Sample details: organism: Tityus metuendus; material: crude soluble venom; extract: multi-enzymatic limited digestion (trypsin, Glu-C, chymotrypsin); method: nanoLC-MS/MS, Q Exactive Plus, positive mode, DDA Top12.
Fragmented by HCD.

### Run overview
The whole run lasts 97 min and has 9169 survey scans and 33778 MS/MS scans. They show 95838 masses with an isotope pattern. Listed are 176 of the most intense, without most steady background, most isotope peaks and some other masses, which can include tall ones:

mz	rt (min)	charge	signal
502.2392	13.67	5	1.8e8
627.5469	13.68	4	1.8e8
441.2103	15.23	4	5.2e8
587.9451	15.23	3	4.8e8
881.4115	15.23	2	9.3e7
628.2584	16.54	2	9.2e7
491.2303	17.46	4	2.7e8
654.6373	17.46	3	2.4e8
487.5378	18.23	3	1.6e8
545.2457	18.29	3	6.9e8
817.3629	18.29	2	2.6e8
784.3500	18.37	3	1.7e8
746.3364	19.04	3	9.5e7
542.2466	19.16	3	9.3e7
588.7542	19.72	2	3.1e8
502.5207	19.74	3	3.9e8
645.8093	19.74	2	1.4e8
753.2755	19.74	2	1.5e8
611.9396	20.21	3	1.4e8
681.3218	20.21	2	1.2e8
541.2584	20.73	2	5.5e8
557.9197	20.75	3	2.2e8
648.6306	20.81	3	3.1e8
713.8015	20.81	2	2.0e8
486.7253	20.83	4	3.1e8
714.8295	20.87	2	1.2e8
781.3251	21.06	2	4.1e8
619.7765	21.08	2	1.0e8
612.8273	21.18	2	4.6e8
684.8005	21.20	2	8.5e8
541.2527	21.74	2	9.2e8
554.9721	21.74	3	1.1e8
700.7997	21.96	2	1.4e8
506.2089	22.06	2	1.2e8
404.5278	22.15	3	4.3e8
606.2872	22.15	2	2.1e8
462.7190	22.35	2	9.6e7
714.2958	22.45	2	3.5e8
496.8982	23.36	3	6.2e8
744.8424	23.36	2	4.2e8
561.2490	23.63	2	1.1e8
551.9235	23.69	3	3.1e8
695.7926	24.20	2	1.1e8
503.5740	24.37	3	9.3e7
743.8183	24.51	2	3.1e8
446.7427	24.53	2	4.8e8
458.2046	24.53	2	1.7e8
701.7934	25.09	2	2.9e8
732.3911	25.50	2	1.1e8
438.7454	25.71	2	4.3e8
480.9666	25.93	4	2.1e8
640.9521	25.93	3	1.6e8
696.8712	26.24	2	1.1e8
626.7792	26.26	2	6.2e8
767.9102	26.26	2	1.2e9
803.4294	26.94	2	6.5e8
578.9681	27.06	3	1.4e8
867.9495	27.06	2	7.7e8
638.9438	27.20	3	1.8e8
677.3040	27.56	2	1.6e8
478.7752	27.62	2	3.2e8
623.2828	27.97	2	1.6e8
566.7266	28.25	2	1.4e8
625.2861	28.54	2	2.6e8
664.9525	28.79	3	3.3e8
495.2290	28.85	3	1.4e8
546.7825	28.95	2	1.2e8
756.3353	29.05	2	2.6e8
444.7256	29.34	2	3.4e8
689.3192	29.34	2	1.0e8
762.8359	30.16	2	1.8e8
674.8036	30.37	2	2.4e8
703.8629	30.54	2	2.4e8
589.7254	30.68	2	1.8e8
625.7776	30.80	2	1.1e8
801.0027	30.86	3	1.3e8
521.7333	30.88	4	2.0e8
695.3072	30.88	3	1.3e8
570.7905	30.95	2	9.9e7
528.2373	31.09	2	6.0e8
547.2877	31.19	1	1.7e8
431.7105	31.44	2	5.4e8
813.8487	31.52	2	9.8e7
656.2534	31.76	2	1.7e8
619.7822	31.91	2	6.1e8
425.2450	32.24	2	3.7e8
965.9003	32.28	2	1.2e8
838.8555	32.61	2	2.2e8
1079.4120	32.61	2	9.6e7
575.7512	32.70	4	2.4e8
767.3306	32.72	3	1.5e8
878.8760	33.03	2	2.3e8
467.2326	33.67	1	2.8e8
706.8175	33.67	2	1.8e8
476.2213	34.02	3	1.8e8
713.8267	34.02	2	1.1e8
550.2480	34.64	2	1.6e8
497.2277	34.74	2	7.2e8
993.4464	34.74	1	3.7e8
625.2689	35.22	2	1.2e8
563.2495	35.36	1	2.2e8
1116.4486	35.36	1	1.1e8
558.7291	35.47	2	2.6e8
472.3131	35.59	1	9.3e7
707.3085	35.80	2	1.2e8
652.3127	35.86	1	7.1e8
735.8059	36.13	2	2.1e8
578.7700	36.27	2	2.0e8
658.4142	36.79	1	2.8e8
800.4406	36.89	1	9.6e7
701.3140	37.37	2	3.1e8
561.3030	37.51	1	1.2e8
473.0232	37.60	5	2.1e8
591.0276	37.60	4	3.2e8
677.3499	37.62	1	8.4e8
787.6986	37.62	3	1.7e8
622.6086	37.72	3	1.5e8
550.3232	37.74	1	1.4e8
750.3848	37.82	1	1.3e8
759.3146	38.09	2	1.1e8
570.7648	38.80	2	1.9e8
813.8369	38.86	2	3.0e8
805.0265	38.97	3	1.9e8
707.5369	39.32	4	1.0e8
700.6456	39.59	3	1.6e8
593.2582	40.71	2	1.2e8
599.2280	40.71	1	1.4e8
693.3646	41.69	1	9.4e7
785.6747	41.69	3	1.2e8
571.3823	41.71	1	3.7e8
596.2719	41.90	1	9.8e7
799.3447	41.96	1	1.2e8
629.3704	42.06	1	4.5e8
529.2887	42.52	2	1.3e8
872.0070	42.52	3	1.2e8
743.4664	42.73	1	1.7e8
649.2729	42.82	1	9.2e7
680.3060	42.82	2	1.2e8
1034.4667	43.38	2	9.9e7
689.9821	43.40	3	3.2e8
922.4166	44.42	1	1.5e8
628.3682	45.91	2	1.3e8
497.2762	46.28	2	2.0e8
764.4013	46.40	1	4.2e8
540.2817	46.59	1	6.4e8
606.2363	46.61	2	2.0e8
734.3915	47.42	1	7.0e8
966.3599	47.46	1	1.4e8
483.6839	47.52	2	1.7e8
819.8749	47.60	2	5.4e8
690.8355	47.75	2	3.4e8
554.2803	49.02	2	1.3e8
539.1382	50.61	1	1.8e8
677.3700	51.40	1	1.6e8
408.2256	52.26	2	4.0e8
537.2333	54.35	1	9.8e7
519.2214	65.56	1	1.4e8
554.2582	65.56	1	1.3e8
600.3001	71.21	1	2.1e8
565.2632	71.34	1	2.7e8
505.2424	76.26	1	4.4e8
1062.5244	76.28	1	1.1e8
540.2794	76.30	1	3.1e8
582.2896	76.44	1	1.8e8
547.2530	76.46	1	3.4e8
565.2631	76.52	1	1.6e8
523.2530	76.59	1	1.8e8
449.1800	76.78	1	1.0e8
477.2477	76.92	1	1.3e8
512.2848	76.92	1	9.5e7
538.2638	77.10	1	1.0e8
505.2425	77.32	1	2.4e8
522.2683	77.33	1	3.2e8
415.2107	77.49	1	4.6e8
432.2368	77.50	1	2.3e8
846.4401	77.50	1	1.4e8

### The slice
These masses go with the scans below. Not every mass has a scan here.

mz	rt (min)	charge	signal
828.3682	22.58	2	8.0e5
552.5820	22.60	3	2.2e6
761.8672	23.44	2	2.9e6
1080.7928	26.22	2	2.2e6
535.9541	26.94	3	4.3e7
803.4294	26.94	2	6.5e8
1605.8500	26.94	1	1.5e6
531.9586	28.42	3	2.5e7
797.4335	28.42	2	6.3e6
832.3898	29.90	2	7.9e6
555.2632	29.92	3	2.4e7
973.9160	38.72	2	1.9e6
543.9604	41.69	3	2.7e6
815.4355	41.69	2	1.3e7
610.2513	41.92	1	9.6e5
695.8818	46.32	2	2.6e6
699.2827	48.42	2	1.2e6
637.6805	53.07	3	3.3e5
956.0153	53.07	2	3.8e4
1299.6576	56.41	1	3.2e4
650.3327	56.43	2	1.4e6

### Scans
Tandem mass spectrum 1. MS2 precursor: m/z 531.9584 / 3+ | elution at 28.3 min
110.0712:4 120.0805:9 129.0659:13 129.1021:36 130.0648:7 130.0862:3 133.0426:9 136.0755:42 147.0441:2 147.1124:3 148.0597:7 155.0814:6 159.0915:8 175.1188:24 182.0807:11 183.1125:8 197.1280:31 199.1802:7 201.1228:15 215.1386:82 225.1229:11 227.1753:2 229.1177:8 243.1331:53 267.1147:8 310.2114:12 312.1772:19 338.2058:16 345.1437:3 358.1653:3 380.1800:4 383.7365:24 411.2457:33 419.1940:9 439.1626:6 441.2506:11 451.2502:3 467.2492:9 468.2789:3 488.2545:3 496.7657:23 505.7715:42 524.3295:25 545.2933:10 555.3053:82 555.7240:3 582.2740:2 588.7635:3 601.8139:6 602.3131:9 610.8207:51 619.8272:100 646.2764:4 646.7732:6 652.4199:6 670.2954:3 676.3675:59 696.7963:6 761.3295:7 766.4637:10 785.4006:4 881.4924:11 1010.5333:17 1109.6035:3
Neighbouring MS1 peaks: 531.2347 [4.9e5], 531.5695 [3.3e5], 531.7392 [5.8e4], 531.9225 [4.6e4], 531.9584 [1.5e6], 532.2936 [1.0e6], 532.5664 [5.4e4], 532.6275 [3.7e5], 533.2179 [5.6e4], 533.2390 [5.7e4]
Labelled peaks:
- 110.07: Imm-H
- 175.12: y1+
- 199.18: internal-LI-CO
- 201.12: internal-EV-CO
- 215.14: a2+
- 225.12: b2-H2O+
- 227.18: internal-LI
- 229.12: internal-EV
- 243.13: b2+
- 312.18: y2+
- 338.21: b3-H2O+
- 383.74: y6++
- 411.25: y3+
- 441.25: y7++
- 451.25: y11+++
- 467.25: b4-H2O+
- 496.77: y8-H2O++
- 505.77: y8++
- 524.33: y4+
- 555.31: y9++
- 610.82: y10-H2O++
- 619.83: y10++
- 652.42: y5+
- 676.37: y11++
- 766.46: y6+
- 881.49: y7+
- 1010.53: y8+
- 1109.60: y9+
Sequence: ELIEVEDNKIVHR
ID confidence: almost certain, 99%

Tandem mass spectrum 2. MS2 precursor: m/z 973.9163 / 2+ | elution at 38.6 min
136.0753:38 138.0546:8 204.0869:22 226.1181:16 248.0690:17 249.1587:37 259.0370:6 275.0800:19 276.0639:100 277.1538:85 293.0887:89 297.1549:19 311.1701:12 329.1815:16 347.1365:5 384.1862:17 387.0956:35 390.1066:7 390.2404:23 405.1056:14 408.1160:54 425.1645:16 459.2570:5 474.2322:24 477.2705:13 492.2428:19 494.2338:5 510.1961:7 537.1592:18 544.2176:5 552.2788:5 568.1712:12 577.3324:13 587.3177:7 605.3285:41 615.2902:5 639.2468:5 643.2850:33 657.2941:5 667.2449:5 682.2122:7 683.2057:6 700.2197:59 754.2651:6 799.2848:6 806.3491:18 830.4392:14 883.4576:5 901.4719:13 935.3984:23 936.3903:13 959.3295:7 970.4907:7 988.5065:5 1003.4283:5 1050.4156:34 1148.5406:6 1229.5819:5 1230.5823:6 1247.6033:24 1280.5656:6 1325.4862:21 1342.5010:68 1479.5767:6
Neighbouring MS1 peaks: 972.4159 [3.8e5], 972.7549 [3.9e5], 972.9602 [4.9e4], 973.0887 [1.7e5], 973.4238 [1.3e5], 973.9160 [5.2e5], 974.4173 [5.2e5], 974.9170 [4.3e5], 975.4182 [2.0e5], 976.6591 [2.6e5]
Labelled peaks:
- 136.08: Imm-Y
- 249.16: a2+
- 277.15: b2+
- 297.15: internal-PQA
- 311.17: internal-LSQ-H2O
- 329.18: internal-LSQ
- 384.19: internal-PQAS
- 390.24: b3+
- 459.26: b4-H2O+
- 477.27: b4+
- 577.33: a5+
- 587.32: b5-H2O+
- 605.33: b5+
- 830.44: b7+
- 883.46: b8-H2O+
- 901.47: b8+
- 959.33: y8+
- 970.49: b9-H2O+
- 988.51: b9+
- 1325.49: y12-NH3+
- 1342.50: y12+
Sequence: YLLSQPQASCVYEDCNN
ID confidence: highly likely, 90%

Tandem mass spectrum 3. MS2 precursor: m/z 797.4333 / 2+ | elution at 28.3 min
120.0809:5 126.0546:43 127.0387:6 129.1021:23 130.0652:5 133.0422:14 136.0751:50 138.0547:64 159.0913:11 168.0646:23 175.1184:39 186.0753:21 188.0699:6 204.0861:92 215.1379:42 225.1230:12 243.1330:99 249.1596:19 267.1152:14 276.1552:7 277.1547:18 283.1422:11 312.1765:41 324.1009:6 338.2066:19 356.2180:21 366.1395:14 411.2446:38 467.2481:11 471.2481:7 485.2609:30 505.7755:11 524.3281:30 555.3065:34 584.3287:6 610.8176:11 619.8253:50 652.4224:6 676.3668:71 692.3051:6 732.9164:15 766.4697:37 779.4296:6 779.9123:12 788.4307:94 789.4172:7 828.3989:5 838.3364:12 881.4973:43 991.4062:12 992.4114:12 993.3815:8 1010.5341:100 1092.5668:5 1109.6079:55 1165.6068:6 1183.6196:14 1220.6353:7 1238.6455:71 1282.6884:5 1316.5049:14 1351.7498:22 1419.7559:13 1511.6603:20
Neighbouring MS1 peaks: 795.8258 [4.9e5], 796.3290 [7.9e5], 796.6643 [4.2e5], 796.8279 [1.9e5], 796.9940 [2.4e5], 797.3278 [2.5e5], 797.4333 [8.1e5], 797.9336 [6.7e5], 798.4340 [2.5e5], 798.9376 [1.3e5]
Same neutral mass as scan 1, at another charge and at about the same time. The peaks in common include scan 1's y6+, y7+, y8+, y8++, y9+, y9++, y10++ and y11++.
Labelled peaks:
- 175.12: y1+
- 215.14: a2+
- 225.12: b2-H2O+
- 243.13: b2+
- 312.18: y2+
- 338.21: b3-H2O+
- 356.22: b3+
- 411.24: y3+
- 467.25: b4-H2O+
- 471.25: internal-IEVE
- 485.26: b4+
- 505.78: y8++
- 524.33: y4+
- 555.31: y9++
- 584.33: b5+
- 610.82: y10-H2O++
- 619.83: y10++
- 652.42: y5+
- 676.37: y11++
- 732.92: y12++
- 766.47: y6+
- 788.43: precursor-H2O++
- 828.40: b7+
- 881.50: y7+
- 1010.53: y8+
- 1092.57: y9-NH3+
- 1109.61: y9+
- 1165.61: b10-H2O+
- 1183.62: b10+
- 1220.64: y10-H2O+
- 1238.65: y10+
- 1282.69: b11+
- 1351.75: y11+
- 1419.76: b12+
Sequence: ELIEVEDNKIVHR
ID confidence: almost certain, 99%

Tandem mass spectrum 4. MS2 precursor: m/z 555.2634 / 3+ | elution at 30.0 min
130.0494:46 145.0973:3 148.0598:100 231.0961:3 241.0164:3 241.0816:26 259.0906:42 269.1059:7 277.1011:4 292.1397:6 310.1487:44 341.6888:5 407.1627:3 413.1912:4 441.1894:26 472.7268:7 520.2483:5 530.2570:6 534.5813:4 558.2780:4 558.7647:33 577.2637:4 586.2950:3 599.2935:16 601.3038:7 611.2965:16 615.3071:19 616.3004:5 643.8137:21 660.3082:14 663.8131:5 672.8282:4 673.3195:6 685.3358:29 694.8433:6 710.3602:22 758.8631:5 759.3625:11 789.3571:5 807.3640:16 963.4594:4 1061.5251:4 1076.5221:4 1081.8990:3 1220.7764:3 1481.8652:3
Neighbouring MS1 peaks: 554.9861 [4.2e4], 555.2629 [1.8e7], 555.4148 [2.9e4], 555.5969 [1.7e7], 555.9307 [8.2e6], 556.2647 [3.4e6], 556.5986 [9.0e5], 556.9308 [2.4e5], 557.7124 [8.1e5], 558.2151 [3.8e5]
Labelled peaks:
- 130.05: y1-H2O+
- 145.10: a2+
- 148.06: y1+
- 231.10: internal-TE
- 259.09: y2-H2O+
- 269.11: internal-HM
- 277.10: y2+
- 292.14: b3-H2O+
- 310.15: b3+
- 407.16: internal-PHDG
- 413.19: a4+
- 441.19: b4+
- 520.25: internal-PHDGI
- 530.26: b10++
- 558.76: b11++
- 611.30: b6+
- 615.31: b12++
- 643.81: b13++
- 685.34: b14-H2O++
- 710.36: b7+
- 758.86: b15++
Sequence: TAHMLGVPHDGIGTEE
ID confidence: almost certain, 99%

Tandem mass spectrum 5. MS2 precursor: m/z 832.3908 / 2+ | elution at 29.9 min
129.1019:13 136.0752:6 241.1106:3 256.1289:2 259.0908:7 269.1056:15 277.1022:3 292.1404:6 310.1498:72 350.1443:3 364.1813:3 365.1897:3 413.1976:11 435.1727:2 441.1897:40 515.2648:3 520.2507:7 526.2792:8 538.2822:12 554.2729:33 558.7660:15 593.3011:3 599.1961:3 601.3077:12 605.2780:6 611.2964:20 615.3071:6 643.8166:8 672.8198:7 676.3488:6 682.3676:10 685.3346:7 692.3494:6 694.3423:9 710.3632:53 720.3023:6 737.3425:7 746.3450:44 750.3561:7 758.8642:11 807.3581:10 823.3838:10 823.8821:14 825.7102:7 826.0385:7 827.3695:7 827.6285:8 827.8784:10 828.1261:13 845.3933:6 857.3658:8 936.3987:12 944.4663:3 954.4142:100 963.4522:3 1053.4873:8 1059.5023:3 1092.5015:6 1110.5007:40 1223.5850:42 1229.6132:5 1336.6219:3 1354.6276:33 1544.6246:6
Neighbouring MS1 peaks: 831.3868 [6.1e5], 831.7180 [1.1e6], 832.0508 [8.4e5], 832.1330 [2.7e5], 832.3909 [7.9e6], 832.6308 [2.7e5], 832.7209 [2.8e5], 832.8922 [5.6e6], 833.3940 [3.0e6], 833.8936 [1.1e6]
Same neutral mass as scan 4, in a different charge state and at about the same time. Shared peaks include that scan's b4+, b6+, b7+, b11++, b12++, b13++, b15++ and y2+.
Labelled peaks:
- 241.11: internal-HM-CO
- 259.09: y2-H2O+
- 269.11: internal-HM
- 277.10: y2+
- 292.14: b3-H2O+
- 310.15: b3+
- 350.14: internal-PHD
- 413.20: a4+
- 435.17: y4+
- 441.19: b4+
- 520.25: internal-PHDGI
- 526.28: a5+
- 554.27: b5+
- 558.77: b11++
- 605.28: y6+
- 611.30: b6+
- 615.31: b12++
- 643.82: b13++
- 682.37: a7+
- 685.33: b14-H2O++
- 692.35: b7-H2O+
- 694.34: b14++
- 710.36: b7+
- 720.30: y7+
- 737.34: y14-H2O++
- 746.35: y14++
- 758.86: b15++
- 823.38: precursor-H2O++
- 823.88: precursor-NH3++
- 857.37: y8+
- 936.40: y9-H2O+
- 944.47: b9+
- 954.41: y9+
- 1053.49: y10+
- 1059.50: b10+
- 1092.50: y11-H2O+
- 1110.50: y11+
- 1223.59: y12+
- 1229.61: b12+
- 1336.62: y13-H2O+
- 1354.63: y13+
Sequence: TAHMLGVPHDGIGTEE
ID confidence: almost certain, 99%

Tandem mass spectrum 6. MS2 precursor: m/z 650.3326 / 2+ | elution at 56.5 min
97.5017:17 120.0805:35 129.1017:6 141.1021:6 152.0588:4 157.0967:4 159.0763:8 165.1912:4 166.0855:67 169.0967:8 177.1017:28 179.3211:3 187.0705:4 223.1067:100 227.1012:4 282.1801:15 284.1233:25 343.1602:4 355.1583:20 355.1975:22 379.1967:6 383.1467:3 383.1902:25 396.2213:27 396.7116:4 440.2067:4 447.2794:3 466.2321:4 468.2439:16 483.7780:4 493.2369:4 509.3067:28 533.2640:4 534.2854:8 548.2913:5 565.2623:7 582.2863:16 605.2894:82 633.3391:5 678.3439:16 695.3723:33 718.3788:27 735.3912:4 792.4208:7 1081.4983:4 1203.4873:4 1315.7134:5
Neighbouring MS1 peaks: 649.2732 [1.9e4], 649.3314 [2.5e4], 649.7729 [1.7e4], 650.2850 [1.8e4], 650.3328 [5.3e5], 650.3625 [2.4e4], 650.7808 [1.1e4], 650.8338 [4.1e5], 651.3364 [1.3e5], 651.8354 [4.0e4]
Labelled peaks:
- 120.08: Imm-F
- 129.10: internal-GV-CO
- 141.10: internal-AP-CO
- 157.10: internal-GV
- 159.08: a2+
- 166.09: y1+
- 169.10: internal-AP
- 187.07: b2+
- 223.11: y2+
- 227.10: internal-PE
- 282.18: internal-PAL
- 284.12: b3+
- 343.16: internal-EGVG
- 355.16: b4+
- 379.20: y4+
- 383.19: internal-PEGV
- 396.22: internal-PALN
- 468.24: b5+
- 509.31: internal-PALNL
- 565.26: b6-NH3+
- 582.29: b6+
- 605.29: y6+
- 678.34: b7-NH3+
- 695.37: b7+
- 718.38: y7+
- 792.42: b8+
Sequence: DAPALNLPEGVGF
ID confidence: almost certain, 99%

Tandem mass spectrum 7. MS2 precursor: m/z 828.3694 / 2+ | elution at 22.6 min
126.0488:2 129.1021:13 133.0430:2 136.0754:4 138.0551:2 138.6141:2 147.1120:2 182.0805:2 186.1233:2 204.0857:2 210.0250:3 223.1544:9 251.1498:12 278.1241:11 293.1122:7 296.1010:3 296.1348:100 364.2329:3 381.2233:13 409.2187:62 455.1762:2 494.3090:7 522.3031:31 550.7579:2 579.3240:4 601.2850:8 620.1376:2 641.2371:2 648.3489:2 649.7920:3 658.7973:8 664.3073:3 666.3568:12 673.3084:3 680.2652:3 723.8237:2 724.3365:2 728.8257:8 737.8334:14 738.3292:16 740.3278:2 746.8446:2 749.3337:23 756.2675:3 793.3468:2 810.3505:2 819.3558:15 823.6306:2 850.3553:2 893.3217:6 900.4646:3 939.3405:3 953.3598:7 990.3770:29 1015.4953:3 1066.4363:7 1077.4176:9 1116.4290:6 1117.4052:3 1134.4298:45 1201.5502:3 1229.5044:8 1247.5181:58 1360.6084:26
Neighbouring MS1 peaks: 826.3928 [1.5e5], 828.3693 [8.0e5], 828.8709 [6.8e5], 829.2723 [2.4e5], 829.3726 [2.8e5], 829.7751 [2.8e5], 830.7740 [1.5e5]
Labelled peaks:
- 136.08: Imm-Y
- 182.08: y1+
- 223.15: internal-HI-CO
- 251.15: internal-HI
- 278.12: b3-H2O+
- 293.11: y2-H2O+
- 296.13: b3+
- 364.23: internal-HIL
- 381.22: a4+
- 409.22: b4+
- 455.18: y4+
- 494.31: a5+
- 522.30: b5+
- 579.32: b6+
- 601.29: b12++
- 641.24: y6+
- 648.35: b7-H2O+
- 664.31: b14-H2O++
- 666.36: b7+
- 673.31: b14++
- 728.83: b15-H2O++
- 737.83: b15++
- 738.33: b15++ isotope
- 740.33: y14-H2O++
- 749.33: y14++
- 756.27: y7+
- 819.36: precursor-H2O++
- 893.32: y8+
- 900.46: b9+
- 990.38: y9+
- 1015.50: b10+
- 1077.42: y10+
- 1116.43: y11-H2O+
- 1134.43: y11+
- 1201.55: b12+
- 1229.50: y12-H2O+
- 1247.52: y12+
- 1360.61: y13+
Sequence: SAHILGSPHDGEGSEY
ID confidence: almost certain, 99%

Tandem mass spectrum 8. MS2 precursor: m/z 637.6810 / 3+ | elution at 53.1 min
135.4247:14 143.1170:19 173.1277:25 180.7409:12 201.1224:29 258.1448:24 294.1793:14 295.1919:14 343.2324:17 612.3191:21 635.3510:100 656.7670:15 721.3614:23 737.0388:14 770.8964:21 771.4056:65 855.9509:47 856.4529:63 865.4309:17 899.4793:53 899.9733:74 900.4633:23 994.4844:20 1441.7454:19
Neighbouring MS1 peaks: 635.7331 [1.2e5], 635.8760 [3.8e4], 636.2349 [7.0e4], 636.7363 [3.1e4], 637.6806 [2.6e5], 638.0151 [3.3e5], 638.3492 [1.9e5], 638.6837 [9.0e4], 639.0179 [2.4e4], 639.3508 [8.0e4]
Labelled peaks:
- 173.13: a2+
- 201.12: b2+
- 258.14: b3+
- 294.18: y2+
- 612.32: y10++
- 635.35: y5+
- 721.36: y12++
- 770.90: y13++
- 855.95: y15++
- 856.45: y15++ isotope
- 865.43: y7+
- 899.48: y16++
- 899.97: y16++ isotope
- 994.48: y8+
- 1441.75: y12+
Sequence: LSGIVAFTKETEPPFFK
ID confidence: almost certain, 99%

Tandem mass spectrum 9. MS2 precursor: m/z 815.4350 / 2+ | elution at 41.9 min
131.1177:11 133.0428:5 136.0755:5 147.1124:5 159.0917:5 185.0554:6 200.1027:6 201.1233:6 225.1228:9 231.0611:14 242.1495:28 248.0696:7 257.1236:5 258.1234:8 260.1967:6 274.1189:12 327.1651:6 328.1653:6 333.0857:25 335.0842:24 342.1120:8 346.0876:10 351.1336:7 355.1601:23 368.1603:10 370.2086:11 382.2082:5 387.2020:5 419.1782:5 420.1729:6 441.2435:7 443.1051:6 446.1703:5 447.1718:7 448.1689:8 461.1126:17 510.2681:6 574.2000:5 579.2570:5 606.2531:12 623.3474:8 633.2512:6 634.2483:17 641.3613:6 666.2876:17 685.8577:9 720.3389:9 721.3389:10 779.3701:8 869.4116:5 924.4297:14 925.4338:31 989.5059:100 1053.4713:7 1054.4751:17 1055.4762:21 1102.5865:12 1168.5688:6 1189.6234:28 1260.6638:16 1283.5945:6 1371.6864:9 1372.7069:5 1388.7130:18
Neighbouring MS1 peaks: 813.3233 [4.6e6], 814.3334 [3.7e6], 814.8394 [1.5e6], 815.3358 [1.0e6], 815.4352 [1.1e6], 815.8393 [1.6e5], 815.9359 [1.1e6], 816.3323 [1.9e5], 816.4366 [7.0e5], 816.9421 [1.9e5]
Labelled peaks:
- 147.11: y1+
- 200.10: internal-QA
- 201.12: internal-SL
- 225.12: b2-NH3+
- 242.15: b2+
- 257.12: internal-QQ
- 370.21: b3+
- 441.24: b4+
- 510.27: b5-H2O+
- 579.26: y5+
- 623.35: b6-H2O+
- 641.36: b6+
- 666.29: y6+
- 685.86: y13-H2O++
- 779.37: y7+
- 989.51: y9+
- 1102.59: y10+
- 1189.62: y11+
- 1260.66: y12+
- 1371.69: y13-NH3+
- 1388.71: y13+
Sequence: LQQASLPLLSNTNCK
ID confidence: almost certain, 99%

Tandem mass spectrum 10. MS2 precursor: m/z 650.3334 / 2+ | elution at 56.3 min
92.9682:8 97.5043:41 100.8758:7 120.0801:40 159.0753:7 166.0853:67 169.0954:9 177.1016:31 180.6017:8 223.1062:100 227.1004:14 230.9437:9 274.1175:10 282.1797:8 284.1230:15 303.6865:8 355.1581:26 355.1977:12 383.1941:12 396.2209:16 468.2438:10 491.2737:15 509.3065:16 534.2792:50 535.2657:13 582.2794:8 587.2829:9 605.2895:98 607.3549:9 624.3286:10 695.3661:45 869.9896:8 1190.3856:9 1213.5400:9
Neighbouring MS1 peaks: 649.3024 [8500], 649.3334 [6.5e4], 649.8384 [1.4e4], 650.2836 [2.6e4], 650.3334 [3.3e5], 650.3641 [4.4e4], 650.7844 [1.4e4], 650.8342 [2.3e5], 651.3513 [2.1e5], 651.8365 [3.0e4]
Same precursor as scan 6 and at about the same time. Recurring here: that scan's b3+, b4+, b5+, b6+, b7+, y1+, y2+ and y6+.
Labelled peaks:
- 120.08: Imm-F
- 159.08: a2+
- 166.09: y1+
- 169.10: internal-AP
- 223.11: y2+
- 227.10: internal-PE
- 282.18: internal-PAL
- 284.12: b3+
- 355.16: b4+
- 396.22: internal-PALN
- 468.24: b5+
- 509.31: internal-PALNL
- 582.28: b6+
- 587.28: y6-H2O+
- 605.29: y6+
- 695.37: b7+
Sequence: DAPALNLPEGVGF
ID confidence: almost certain, 99%

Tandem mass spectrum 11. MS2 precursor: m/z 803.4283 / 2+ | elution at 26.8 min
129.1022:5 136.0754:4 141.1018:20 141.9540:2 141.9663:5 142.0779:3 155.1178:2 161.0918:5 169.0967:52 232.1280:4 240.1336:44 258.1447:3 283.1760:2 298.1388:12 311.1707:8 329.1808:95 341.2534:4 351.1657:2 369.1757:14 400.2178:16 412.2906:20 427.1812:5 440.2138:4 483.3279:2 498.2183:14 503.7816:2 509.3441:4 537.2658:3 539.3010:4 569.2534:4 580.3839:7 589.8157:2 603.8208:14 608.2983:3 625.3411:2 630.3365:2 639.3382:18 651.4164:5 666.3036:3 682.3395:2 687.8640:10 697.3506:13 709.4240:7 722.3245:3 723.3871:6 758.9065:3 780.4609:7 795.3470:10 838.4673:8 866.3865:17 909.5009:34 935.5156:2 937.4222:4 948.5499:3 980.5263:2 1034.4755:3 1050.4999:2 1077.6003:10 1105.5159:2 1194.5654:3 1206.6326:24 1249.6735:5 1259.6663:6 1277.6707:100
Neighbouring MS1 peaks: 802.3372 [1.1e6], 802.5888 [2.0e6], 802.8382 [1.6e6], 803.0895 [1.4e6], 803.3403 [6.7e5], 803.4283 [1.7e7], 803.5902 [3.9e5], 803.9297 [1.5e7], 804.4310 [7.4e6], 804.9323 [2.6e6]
Labelled peaks:
- 141.10: internal-AP-CO
- 161.09: y2+
- 169.10: internal-AP
- 232.13: y3+
- 240.13: internal-APA
- 298.14: internal-PAE
- 311.17: y4-H2O+
- 329.18: y4+
- 341.25: b3+
- 369.18: internal-APAE
- 400.22: y5+
- 412.29: b4+
- 427.18: internal-PAEE
- 498.22: internal-PAEEA
- 503.78: b10++
- 509.34: b5+
- 537.27: internal-PAEAPA
- 539.30: b11++
- 580.38: b6+
- 603.82: b12++
- 630.34: b13-H2O++
- 639.34: b13++
- 687.86: b14++
- 697.35: y8+
- 709.42: b7+
- 723.39: b15++
- 758.91: b16++
- 838.47: b8+
- 909.50: b9+
- 1077.60: b11+
- 1194.57: y13+
- 1206.63: b12+
- 1249.67: a13+
- 1259.67: b13-H2O+
- 1277.67: b13+
Sequence: KVLAPAEEAPAEAPAAA
ID confidence: almost certain, 99%

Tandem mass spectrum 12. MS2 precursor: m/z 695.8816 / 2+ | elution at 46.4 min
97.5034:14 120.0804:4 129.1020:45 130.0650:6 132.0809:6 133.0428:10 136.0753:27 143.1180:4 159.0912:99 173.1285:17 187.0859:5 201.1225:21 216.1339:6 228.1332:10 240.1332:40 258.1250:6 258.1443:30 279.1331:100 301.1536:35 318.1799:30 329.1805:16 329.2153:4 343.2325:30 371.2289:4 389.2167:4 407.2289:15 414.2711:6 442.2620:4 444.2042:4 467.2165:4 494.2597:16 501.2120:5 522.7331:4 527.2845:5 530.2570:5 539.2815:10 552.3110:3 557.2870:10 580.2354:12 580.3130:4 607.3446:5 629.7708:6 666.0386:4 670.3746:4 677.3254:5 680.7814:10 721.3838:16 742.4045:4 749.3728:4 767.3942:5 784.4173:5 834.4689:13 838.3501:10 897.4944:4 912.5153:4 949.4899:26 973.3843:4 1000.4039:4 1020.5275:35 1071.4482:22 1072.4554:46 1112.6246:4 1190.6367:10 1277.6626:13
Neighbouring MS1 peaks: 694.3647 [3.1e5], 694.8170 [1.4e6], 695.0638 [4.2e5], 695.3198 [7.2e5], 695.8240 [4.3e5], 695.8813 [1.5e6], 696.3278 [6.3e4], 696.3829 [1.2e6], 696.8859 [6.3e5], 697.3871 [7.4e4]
Labelled peaks:
- 136.08: Imm-Y
- 173.13: a2+
- 201.12: b2+
- 216.13: internal-SK
- 228.13: internal-LN
- 240.13: b3-H2O+
- 258.14: b3+
- 279.13: y2+
- 329.18: internal-SGLA
- 329.22: internal-LSK
- 343.23: a4+
- 371.23: b4+
- 389.22: y3-H2O+
- 407.23: y3+
- 414.27: a5+
- 442.26: b5+
- 494.26: y4+
- 539.28: b6-H2O+
- 557.29: b6+
- 607.34: y5+
- 670.37: b7+
- 721.38: y6+
- 767.39: b8-NH3+
- 784.42: b8+
- 834.47: y7+
- 897.49: b9+
- 949.49: y8+
- 1020.53: y9+
- 1112.62: b11+
- 1190.64: y11+
- 1277.66: y12+
Sequence: LSGLADLNLSKPY
ID confidence: almost certain, 99%

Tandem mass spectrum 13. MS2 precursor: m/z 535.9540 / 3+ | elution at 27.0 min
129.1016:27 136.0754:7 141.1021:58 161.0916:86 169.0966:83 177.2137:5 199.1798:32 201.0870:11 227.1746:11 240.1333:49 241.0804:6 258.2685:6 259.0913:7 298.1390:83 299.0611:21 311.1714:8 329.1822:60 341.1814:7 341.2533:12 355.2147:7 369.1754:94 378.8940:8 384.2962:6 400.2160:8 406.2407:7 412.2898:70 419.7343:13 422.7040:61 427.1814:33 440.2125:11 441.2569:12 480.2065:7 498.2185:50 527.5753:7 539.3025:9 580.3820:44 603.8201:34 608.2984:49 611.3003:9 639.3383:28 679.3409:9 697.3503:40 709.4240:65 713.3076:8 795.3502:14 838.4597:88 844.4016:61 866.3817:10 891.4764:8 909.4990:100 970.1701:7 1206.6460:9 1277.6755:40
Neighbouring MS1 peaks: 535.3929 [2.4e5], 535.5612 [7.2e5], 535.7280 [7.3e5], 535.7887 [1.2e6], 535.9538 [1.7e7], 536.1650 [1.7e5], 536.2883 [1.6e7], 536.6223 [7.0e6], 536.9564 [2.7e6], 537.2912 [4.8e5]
The same neutral mass as scan 11, at another charge and at about the same time. Recurring here: scan 11's b12+, b12++, b13+, b13++, y2+, y4+, y5+ and y8+.
Labelled peaks:
- 141.10: internal-AP-CO
- 161.09: y2+
- 169.10: internal-AP
- 201.09: internal-AE
- 240.13: internal-APA
- 241.08: internal-EE-H2O
- 259.09: internal-EE
- 298.14: internal-PAE
- 311.17: y4-H2O+
- 329.18: y4+
- 341.25: b3+
- 355.21: b7++
- 369.18: internal-APAE
- 384.30: a4+
- 400.22: y5+
- 412.29: b4+
- 419.73: b8++
- 427.18: internal-PAEE
- 498.22: internal-PAEEA
- 539.30: b11++
- 580.38: b6+
- 603.82: b12++
- 639.34: b13++
- 679.34: y8-H2O+
- 697.35: y8+
- 709.42: b7+
- 838.46: b8+
- 891.48: b9-H2O+
- 909.50: b9+
- 1206.65: b12+
- 1277.68: b13+
Sequence: KVLAPAEEAPAEAPAAA
ID confidence: almost certain, 99%

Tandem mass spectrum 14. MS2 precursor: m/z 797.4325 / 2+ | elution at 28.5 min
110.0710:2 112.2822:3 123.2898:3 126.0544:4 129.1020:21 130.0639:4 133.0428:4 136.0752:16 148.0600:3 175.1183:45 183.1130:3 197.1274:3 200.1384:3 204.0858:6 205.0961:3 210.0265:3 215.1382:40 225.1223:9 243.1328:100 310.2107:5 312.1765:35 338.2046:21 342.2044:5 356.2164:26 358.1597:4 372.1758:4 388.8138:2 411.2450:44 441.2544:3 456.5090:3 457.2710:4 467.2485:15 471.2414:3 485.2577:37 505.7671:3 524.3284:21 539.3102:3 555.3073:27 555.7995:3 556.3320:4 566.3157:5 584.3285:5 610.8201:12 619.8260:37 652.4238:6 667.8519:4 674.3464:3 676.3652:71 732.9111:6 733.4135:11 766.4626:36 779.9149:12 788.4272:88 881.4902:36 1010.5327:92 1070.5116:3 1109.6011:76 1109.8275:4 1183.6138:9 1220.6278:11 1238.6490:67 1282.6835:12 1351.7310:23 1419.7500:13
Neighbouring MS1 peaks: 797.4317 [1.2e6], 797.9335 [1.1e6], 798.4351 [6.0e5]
The same precursor as scan 3 and at about the same time. Recurring here: scan 3's y8++, y9+, y9++, y10+, y10++, y11+, y11++ and y12++.
Labelled peaks:
- 110.07: Imm-H
- 175.12: y1+
- 215.14: a2+
- 225.12: b2-H2O+
- 243.13: b2+
- 312.18: y2+
- 338.20: b3-H2O+
- 356.22: b3+
- 358.16: internal-EVE
- 411.25: y3+
- 441.25: y7++
- 467.25: b4-H2O+
- 471.24: internal-IEVE
- 485.26: b4+
- 505.77: y8++
- 524.33: y4+
- 555.31: y9++
- 556.33: a5+
- 566.32: b5-H2O+
- 584.33: b5+
- 610.82: y10-H2O++
- 619.83: y10++
- 652.42: y5+
- 667.85: y11-NH3++
- 676.37: y11++
- 732.91: y12++
- 733.41: y12++ isotope
- 766.46: y6+
- 788.43: precursor-H2O++
- 881.49: y7+
- 1010.53: y8+
- 1109.60: y9+
- 1183.61: b10+
- 1220.63: y10-H2O+
- 1238.65: y10+
- 1282.68: b11+
- 1351.73: y11+
- 1419.75: b12+
Sequence: ELIEVEDNKIVHR
ID confidence: almost certain, 99%

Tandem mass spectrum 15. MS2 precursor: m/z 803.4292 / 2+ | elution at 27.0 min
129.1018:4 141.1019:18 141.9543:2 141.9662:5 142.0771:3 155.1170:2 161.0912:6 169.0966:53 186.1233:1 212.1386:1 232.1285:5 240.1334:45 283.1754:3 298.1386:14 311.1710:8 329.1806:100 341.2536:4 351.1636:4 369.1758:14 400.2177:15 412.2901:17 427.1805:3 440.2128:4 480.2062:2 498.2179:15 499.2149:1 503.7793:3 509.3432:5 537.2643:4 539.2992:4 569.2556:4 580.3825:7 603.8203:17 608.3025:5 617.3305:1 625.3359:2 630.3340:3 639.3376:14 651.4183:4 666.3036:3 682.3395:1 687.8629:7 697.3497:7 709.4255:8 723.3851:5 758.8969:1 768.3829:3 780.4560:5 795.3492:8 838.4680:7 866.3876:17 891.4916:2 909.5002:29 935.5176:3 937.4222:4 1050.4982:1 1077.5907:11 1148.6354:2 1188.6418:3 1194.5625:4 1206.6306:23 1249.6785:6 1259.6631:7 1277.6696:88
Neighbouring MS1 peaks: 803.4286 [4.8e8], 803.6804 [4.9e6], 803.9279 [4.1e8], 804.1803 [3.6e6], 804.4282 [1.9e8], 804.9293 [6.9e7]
Same precursor as scan 11 and at about the same time. The peaks in common include scan 11's b15++, b16++, y2+, y3+, y4+, y5+, y8+ and y13+.
Labelled peaks:
- 141.10: internal-AP-CO
- 161.09: y2+
- 169.10: internal-AP
- 232.13: y3+
- 240.13: internal-APA
- 298.14: internal-PAE
- 311.17: y4-H2O+
- 329.18: y4+
- 341.25: b3+
- 369.18: internal-APAE
- 400.22: y5+
- 412.29: b4+
- 427.18: internal-PAEE
- 498.22: internal-PAEEA
- 503.78: b10++
- 509.34: b5+
- 537.26: internal-PAEAPA
- 539.30: b11++
- 580.38: b6+
- 603.82: b12++
- 630.33: b13-H2O++
- 639.34: b13++
- 687.86: b14++
- 697.35: y8+
- 709.43: b7+
- 723.39: b15++
- 758.90: b16++
- 768.38: y9+
- 838.47: b8+
- 891.49: b9-H2O+
- 909.50: b9+
- 1077.59: b11+
- 1194.56: y13+
- 1206.63: b12+
- 1249.68: a13+
- 1259.66: b13-H2O+
- 1277.67: b13+
Sequence: KVLAPAEEAPAEAPAAA
ID confidence: almost certain, 99%

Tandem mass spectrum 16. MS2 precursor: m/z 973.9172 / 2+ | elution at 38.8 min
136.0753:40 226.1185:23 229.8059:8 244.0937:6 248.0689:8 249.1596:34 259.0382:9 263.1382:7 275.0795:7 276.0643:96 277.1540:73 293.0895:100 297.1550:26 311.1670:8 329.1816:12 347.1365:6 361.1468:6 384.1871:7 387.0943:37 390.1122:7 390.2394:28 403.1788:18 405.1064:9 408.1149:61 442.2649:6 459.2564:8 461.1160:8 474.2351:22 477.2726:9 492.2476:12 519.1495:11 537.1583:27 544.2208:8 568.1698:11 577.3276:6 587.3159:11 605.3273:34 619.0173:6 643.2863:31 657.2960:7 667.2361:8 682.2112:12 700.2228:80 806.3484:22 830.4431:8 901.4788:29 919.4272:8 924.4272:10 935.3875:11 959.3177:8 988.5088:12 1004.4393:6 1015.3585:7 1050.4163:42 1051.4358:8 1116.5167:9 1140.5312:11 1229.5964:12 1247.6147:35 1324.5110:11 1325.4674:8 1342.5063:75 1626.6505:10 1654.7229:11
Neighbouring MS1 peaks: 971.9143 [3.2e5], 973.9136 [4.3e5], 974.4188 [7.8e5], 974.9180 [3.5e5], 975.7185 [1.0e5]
Same precursor as scan 2 and at about the same time. Recurring here: that scan's b3+, b4+, b5+, b7+, b8+, b9+, y8+ and y12+.
Labelled peaks:
- 136.08: Imm-Y
- 249.16: a2+
- 277.15: b2+
- 297.16: internal-PQA
- 329.18: internal-LSQ
- 384.19: internal-PQAS
- 390.24: b3+
- 442.26: internal-LLSQ
- 459.26: b4-H2O+
- 477.27: b4+
- 587.32: b5-H2O+
- 605.33: b5+
- 830.44: b7+
- 901.48: b8+
- 959.32: y8+
- 988.51: b9+
- 1324.51: y12-H2O+
- 1325.47: y12-NH3+
- 1342.51: y12+
Sequence: YLLSQPQASCVYEDCNN
ID confidence: highly likely, 90%

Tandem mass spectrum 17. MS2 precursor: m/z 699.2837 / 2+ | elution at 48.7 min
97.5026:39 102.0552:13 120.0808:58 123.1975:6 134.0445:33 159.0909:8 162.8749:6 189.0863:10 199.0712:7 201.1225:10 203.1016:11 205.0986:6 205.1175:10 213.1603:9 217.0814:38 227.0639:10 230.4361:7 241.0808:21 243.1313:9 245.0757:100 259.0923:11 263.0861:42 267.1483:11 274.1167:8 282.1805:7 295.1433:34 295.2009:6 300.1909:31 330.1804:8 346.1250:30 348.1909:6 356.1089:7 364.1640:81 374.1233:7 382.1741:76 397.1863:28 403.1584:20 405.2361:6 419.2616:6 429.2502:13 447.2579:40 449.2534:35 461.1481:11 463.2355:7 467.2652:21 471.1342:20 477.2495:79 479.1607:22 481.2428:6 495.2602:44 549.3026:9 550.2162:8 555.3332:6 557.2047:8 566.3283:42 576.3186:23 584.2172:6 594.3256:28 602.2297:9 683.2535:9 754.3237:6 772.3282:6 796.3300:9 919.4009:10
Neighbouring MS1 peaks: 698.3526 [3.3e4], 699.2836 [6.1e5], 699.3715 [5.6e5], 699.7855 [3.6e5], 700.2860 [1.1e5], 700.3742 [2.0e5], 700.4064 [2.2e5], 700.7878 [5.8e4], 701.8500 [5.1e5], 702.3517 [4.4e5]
Labelled peaks:
- 102.06: a1+
- 120.08: Imm-F
- 134.04: y1+
- 241.08: b2-H2O+
- 245.08: y2-H2O+
- 259.09: b2+
- 263.09: y2+
- 346.13: a3+
- 356.11: b3-H2O+
- 374.12: b3+
- 461.15: y4-H2O+
- 471.13: b4-H2O+
- 479.16: y4+
- 584.22: b5-H2O+
- 602.23: b5+
- 683.25: y6+
- 754.32: b7-H2O+
- 772.33: b7+
- 796.33: y7+
- 919.40: b8+
Sequence: EEDDLLGFSEED
ID confidence: almost certain, 99%

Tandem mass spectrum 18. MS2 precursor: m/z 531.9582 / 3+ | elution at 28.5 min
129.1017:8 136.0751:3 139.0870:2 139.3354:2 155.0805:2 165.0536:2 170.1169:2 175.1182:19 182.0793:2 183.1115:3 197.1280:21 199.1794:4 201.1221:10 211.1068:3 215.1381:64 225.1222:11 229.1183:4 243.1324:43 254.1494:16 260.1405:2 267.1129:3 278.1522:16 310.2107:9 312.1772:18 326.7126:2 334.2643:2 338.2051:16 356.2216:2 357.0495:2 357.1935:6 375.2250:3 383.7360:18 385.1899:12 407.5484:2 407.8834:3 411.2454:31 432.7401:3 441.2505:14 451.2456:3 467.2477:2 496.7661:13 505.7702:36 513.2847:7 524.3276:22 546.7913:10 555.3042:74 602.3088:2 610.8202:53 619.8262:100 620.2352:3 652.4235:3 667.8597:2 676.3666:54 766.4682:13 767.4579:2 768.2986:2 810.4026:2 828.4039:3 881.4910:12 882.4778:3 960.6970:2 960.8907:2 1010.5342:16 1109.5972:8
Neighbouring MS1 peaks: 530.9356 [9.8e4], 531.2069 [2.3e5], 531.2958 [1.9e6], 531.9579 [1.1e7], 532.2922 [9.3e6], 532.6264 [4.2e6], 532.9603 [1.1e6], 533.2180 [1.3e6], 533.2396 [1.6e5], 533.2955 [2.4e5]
Same precursor as scan 1 and at about the same time. The peaks in common include scan 1's y7++, y8+, y8++, y9+, y9++, y10++, y11++ and y11+++.
Labelled peaks:
- 175.12: y1+
- 201.12: internal-EV-CO
- 211.11: internal-EV-H2O
- 215.14: a2+
- 225.12: b2-H2O+
- 229.12: internal-EV
- 243.13: b2+
- 312.18: y2+
- 326.71: y5++
- 338.21: b3-H2O+
- 375.23: y6-NH3++
- 383.74: y6++
- 411.25: y3+
- 432.74: y7-NH3++
- 441.25: y7++
- 451.25: y11+++
- 467.25: b4-H2O+
- 496.77: y8-H2O++
- 505.77: y8++
- 524.33: y4+
- 546.79: y9-NH3++
- 555.30: y9++
- 610.82: y10-H2O++
- 619.83: y10++
- 652.42: y5+
- 667.86: y11-NH3++
- 676.37: y11++
- 766.47: y6+
- 881.49: y7+
- 1010.53: y8+
- 1109.60: y9+
Sequence: ELIEVEDNKIVHR
ID confidence: almost certain, 99%

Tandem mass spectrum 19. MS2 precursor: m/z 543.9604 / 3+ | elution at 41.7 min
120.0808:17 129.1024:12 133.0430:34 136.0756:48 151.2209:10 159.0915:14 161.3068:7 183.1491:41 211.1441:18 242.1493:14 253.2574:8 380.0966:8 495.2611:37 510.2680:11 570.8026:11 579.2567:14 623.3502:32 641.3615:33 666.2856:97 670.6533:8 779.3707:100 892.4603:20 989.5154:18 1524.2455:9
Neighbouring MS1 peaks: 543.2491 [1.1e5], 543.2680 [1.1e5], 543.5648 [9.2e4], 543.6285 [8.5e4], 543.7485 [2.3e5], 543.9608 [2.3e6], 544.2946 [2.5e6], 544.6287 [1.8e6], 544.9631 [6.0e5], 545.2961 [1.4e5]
Same neutral mass as scan 9, in a different charge state and at about the same time. Recurring here: that scan's b2+, b6+, y5+, y6+, y7+ and y9+.
Labelled peaks:
- 129.10: y1-H2O+
- 183.15: internal-LP-CO
- 211.14: internal-LP
- 242.15: b2+
- 495.26: y9++
- 510.27: b5-H2O+
- 579.26: y5+
- 623.35: b6-H2O+
- 641.36: b6+
- 666.29: y6+
- 779.37: y7+
- 892.46: y8+
- 989.52: y9+
Sequence: LQQASLPLLSNTNCK
ID confidence: highly likely, 90%

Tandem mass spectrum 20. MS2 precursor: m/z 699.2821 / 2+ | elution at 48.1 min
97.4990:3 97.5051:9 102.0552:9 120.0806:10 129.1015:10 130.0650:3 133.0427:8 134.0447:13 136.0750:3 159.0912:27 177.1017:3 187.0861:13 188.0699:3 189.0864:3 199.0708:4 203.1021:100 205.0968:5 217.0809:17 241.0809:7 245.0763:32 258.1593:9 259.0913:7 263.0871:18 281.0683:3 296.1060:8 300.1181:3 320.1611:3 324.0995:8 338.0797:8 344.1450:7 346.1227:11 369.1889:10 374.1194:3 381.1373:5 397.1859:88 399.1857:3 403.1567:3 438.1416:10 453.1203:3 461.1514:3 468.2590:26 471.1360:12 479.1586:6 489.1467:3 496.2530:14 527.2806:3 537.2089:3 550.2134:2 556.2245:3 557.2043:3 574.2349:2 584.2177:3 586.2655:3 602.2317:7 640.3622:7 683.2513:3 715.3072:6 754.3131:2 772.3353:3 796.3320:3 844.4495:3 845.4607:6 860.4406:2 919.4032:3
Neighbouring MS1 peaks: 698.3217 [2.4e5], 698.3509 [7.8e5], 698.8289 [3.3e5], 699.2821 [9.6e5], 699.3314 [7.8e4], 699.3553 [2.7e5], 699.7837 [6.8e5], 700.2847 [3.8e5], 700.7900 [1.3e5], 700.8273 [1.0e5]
The same precursor as scan 17. Shared peaks include that scan's b5+, b7+, b8+, y1+, y2+, y4+, y6+ and y7+.
Labelled peaks:
- 102.06: a1+
- 120.08: Imm-F
- 134.04: y1+
- 241.08: b2-H2O+
- 245.08: y2-H2O+
- 259.09: b2+
- 263.09: y2+
- 344.15: internal-DDL
- 346.12: a3+
- 374.12: b3+
- 461.15: y4-H2O+
- 471.14: b4-H2O+
- 479.16: y4+
- 489.15: b4+
- 574.23: a5+
- 584.22: b5-H2O+
- 602.23: b5+
- 683.25: y6+
- 715.31: b6+
- 772.34: b7+
- 796.33: y7+
- 919.40: b8+
Sequence: EEDDLLGFSEED
ID confidence: almost certain, 99%

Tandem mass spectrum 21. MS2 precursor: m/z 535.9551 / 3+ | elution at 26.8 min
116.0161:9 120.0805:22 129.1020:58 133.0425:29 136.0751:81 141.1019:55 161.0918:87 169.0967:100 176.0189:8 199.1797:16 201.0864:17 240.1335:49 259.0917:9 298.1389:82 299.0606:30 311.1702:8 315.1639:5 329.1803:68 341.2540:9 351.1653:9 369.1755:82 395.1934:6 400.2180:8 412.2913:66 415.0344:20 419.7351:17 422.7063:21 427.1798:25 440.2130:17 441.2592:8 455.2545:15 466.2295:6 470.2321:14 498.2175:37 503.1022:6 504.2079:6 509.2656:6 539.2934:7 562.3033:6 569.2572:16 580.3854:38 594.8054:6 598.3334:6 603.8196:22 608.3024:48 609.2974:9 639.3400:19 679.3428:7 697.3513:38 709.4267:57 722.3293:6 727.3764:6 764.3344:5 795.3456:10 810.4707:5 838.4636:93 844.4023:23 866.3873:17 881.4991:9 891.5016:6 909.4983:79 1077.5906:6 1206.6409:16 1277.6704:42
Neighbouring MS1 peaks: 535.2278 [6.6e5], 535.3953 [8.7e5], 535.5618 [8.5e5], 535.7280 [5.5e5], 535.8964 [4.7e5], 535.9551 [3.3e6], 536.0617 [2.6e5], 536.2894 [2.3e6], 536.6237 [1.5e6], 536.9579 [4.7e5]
Same neutral mass as scan 15, in a different charge state and at about the same time. The peaks in common include scan 15's b12+, b12++, b13+, b13++, y2+, y4+, y5+ and y8+.
Labelled peaks:
- 141.10: internal-AP-CO
- 161.09: y2+
- 169.10: internal-AP
- 201.09: internal-AE
- 240.13: internal-APA
- 259.09: internal-EE
- 298.14: internal-PAE
- 311.17: y4-H2O+
- 329.18: y4+
- 341.25: b3+
- 369.18: internal-APAE
- 400.22: y5+
- 412.29: b4+
- 419.74: b8++
- 427.18: internal-PAEE
- 455.25: b9++
- 466.23: internal-PAEAP
- 498.22: internal-PAEEA
- 539.29: b11++
- 580.39: b6+
- 603.82: b12++
- 639.34: b13++
- 679.34: y8-H2O+
- 697.35: y8+
- 709.43: b7+
- 810.47: a8+
- 838.46: b8+
- 891.50: b9-H2O+
- 909.50: b9+
- 1077.59: b11+
- 1206.64: b12+
- 1277.67: b13+
Sequence: KVLAPAEEAPAEAPAAA
ID confidence: almost certain, 99%

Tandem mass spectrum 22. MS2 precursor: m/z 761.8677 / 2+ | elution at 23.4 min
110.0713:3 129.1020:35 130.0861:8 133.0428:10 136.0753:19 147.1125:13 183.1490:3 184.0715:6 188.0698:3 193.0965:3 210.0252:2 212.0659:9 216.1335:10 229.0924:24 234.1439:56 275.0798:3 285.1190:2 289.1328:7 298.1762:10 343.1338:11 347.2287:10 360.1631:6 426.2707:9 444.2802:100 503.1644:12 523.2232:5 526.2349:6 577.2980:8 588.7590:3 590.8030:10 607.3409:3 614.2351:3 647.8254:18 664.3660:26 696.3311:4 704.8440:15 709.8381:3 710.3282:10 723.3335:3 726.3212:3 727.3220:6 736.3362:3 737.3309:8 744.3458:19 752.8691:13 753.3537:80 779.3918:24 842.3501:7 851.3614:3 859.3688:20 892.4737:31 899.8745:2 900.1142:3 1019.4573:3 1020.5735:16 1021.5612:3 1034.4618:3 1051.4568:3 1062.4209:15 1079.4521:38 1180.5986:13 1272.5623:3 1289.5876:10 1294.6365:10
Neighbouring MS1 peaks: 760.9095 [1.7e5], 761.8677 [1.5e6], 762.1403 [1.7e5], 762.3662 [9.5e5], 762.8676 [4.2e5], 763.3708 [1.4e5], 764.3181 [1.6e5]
Labelled peaks:
- 129.10: y1-H2O+
- 130.09: y1-NH3+
- 147.11: y1+
- 216.13: y2-H2O+
- 234.14: y2+
- 347.23: y3+
- 503.16: b4+
- 588.76: b10++
- 614.24: b5-NH3+
- 664.37: y6+
- 726.32: b6-H2O+
- 727.32: b6-NH3+
- 744.35: b6+
- 752.87: precursor-H2O++
- 753.35: precursor-NH3++
- 779.39: y7+
- 842.35: b7-NH3+
- 859.37: b7+
- 892.47: y8+
- 1020.57: y9+
- 1272.56: b11-NH3+
- 1289.59: b11+
Sequence: EEEDKLDM[Oxidation]GILSK
ID confidence: about even, 45%
Lower-ranked matches: EEEDLKDM[Oxidation]GILSK, less likely, 30%; anything else, less likely, 25%

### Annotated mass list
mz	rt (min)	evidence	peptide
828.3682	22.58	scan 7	SAHILGSPHDGEGSEY
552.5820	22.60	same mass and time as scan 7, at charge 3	SAHILGSPHDGEGSEY
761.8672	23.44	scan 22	EEEDKLDM[Oxidation]GILSK (only a guess)
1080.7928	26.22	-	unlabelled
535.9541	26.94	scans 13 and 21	KVLAPAEEAPAEAPAAA
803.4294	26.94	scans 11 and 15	KVLAPAEEAPAEAPAAA
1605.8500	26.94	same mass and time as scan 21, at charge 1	KVLAPAEEAPAEAPAAA
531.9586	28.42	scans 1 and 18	ELIEVEDNKIVHR
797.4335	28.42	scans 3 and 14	ELIEVEDNKIVHR
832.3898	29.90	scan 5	TAHMLGVPHDGIGTEE
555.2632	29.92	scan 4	TAHMLGVPHDGIGTEE
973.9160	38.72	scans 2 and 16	YLLSQPQASCVYEDCNN
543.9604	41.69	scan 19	LQQASLPLLSNTNCK
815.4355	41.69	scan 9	LQQASLPLLSNTNCK
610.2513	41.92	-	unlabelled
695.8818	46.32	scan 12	LSGLADLNLSKPY
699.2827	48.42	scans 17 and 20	EEDDLLGFSEED
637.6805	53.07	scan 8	LSGIVAFTKETEPPFFK
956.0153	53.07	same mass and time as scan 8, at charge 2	LSGIVAFTKETEPPFFK
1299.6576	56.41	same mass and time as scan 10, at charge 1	DAPALNLPEGVGF
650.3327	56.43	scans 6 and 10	DAPALNLPEGVGF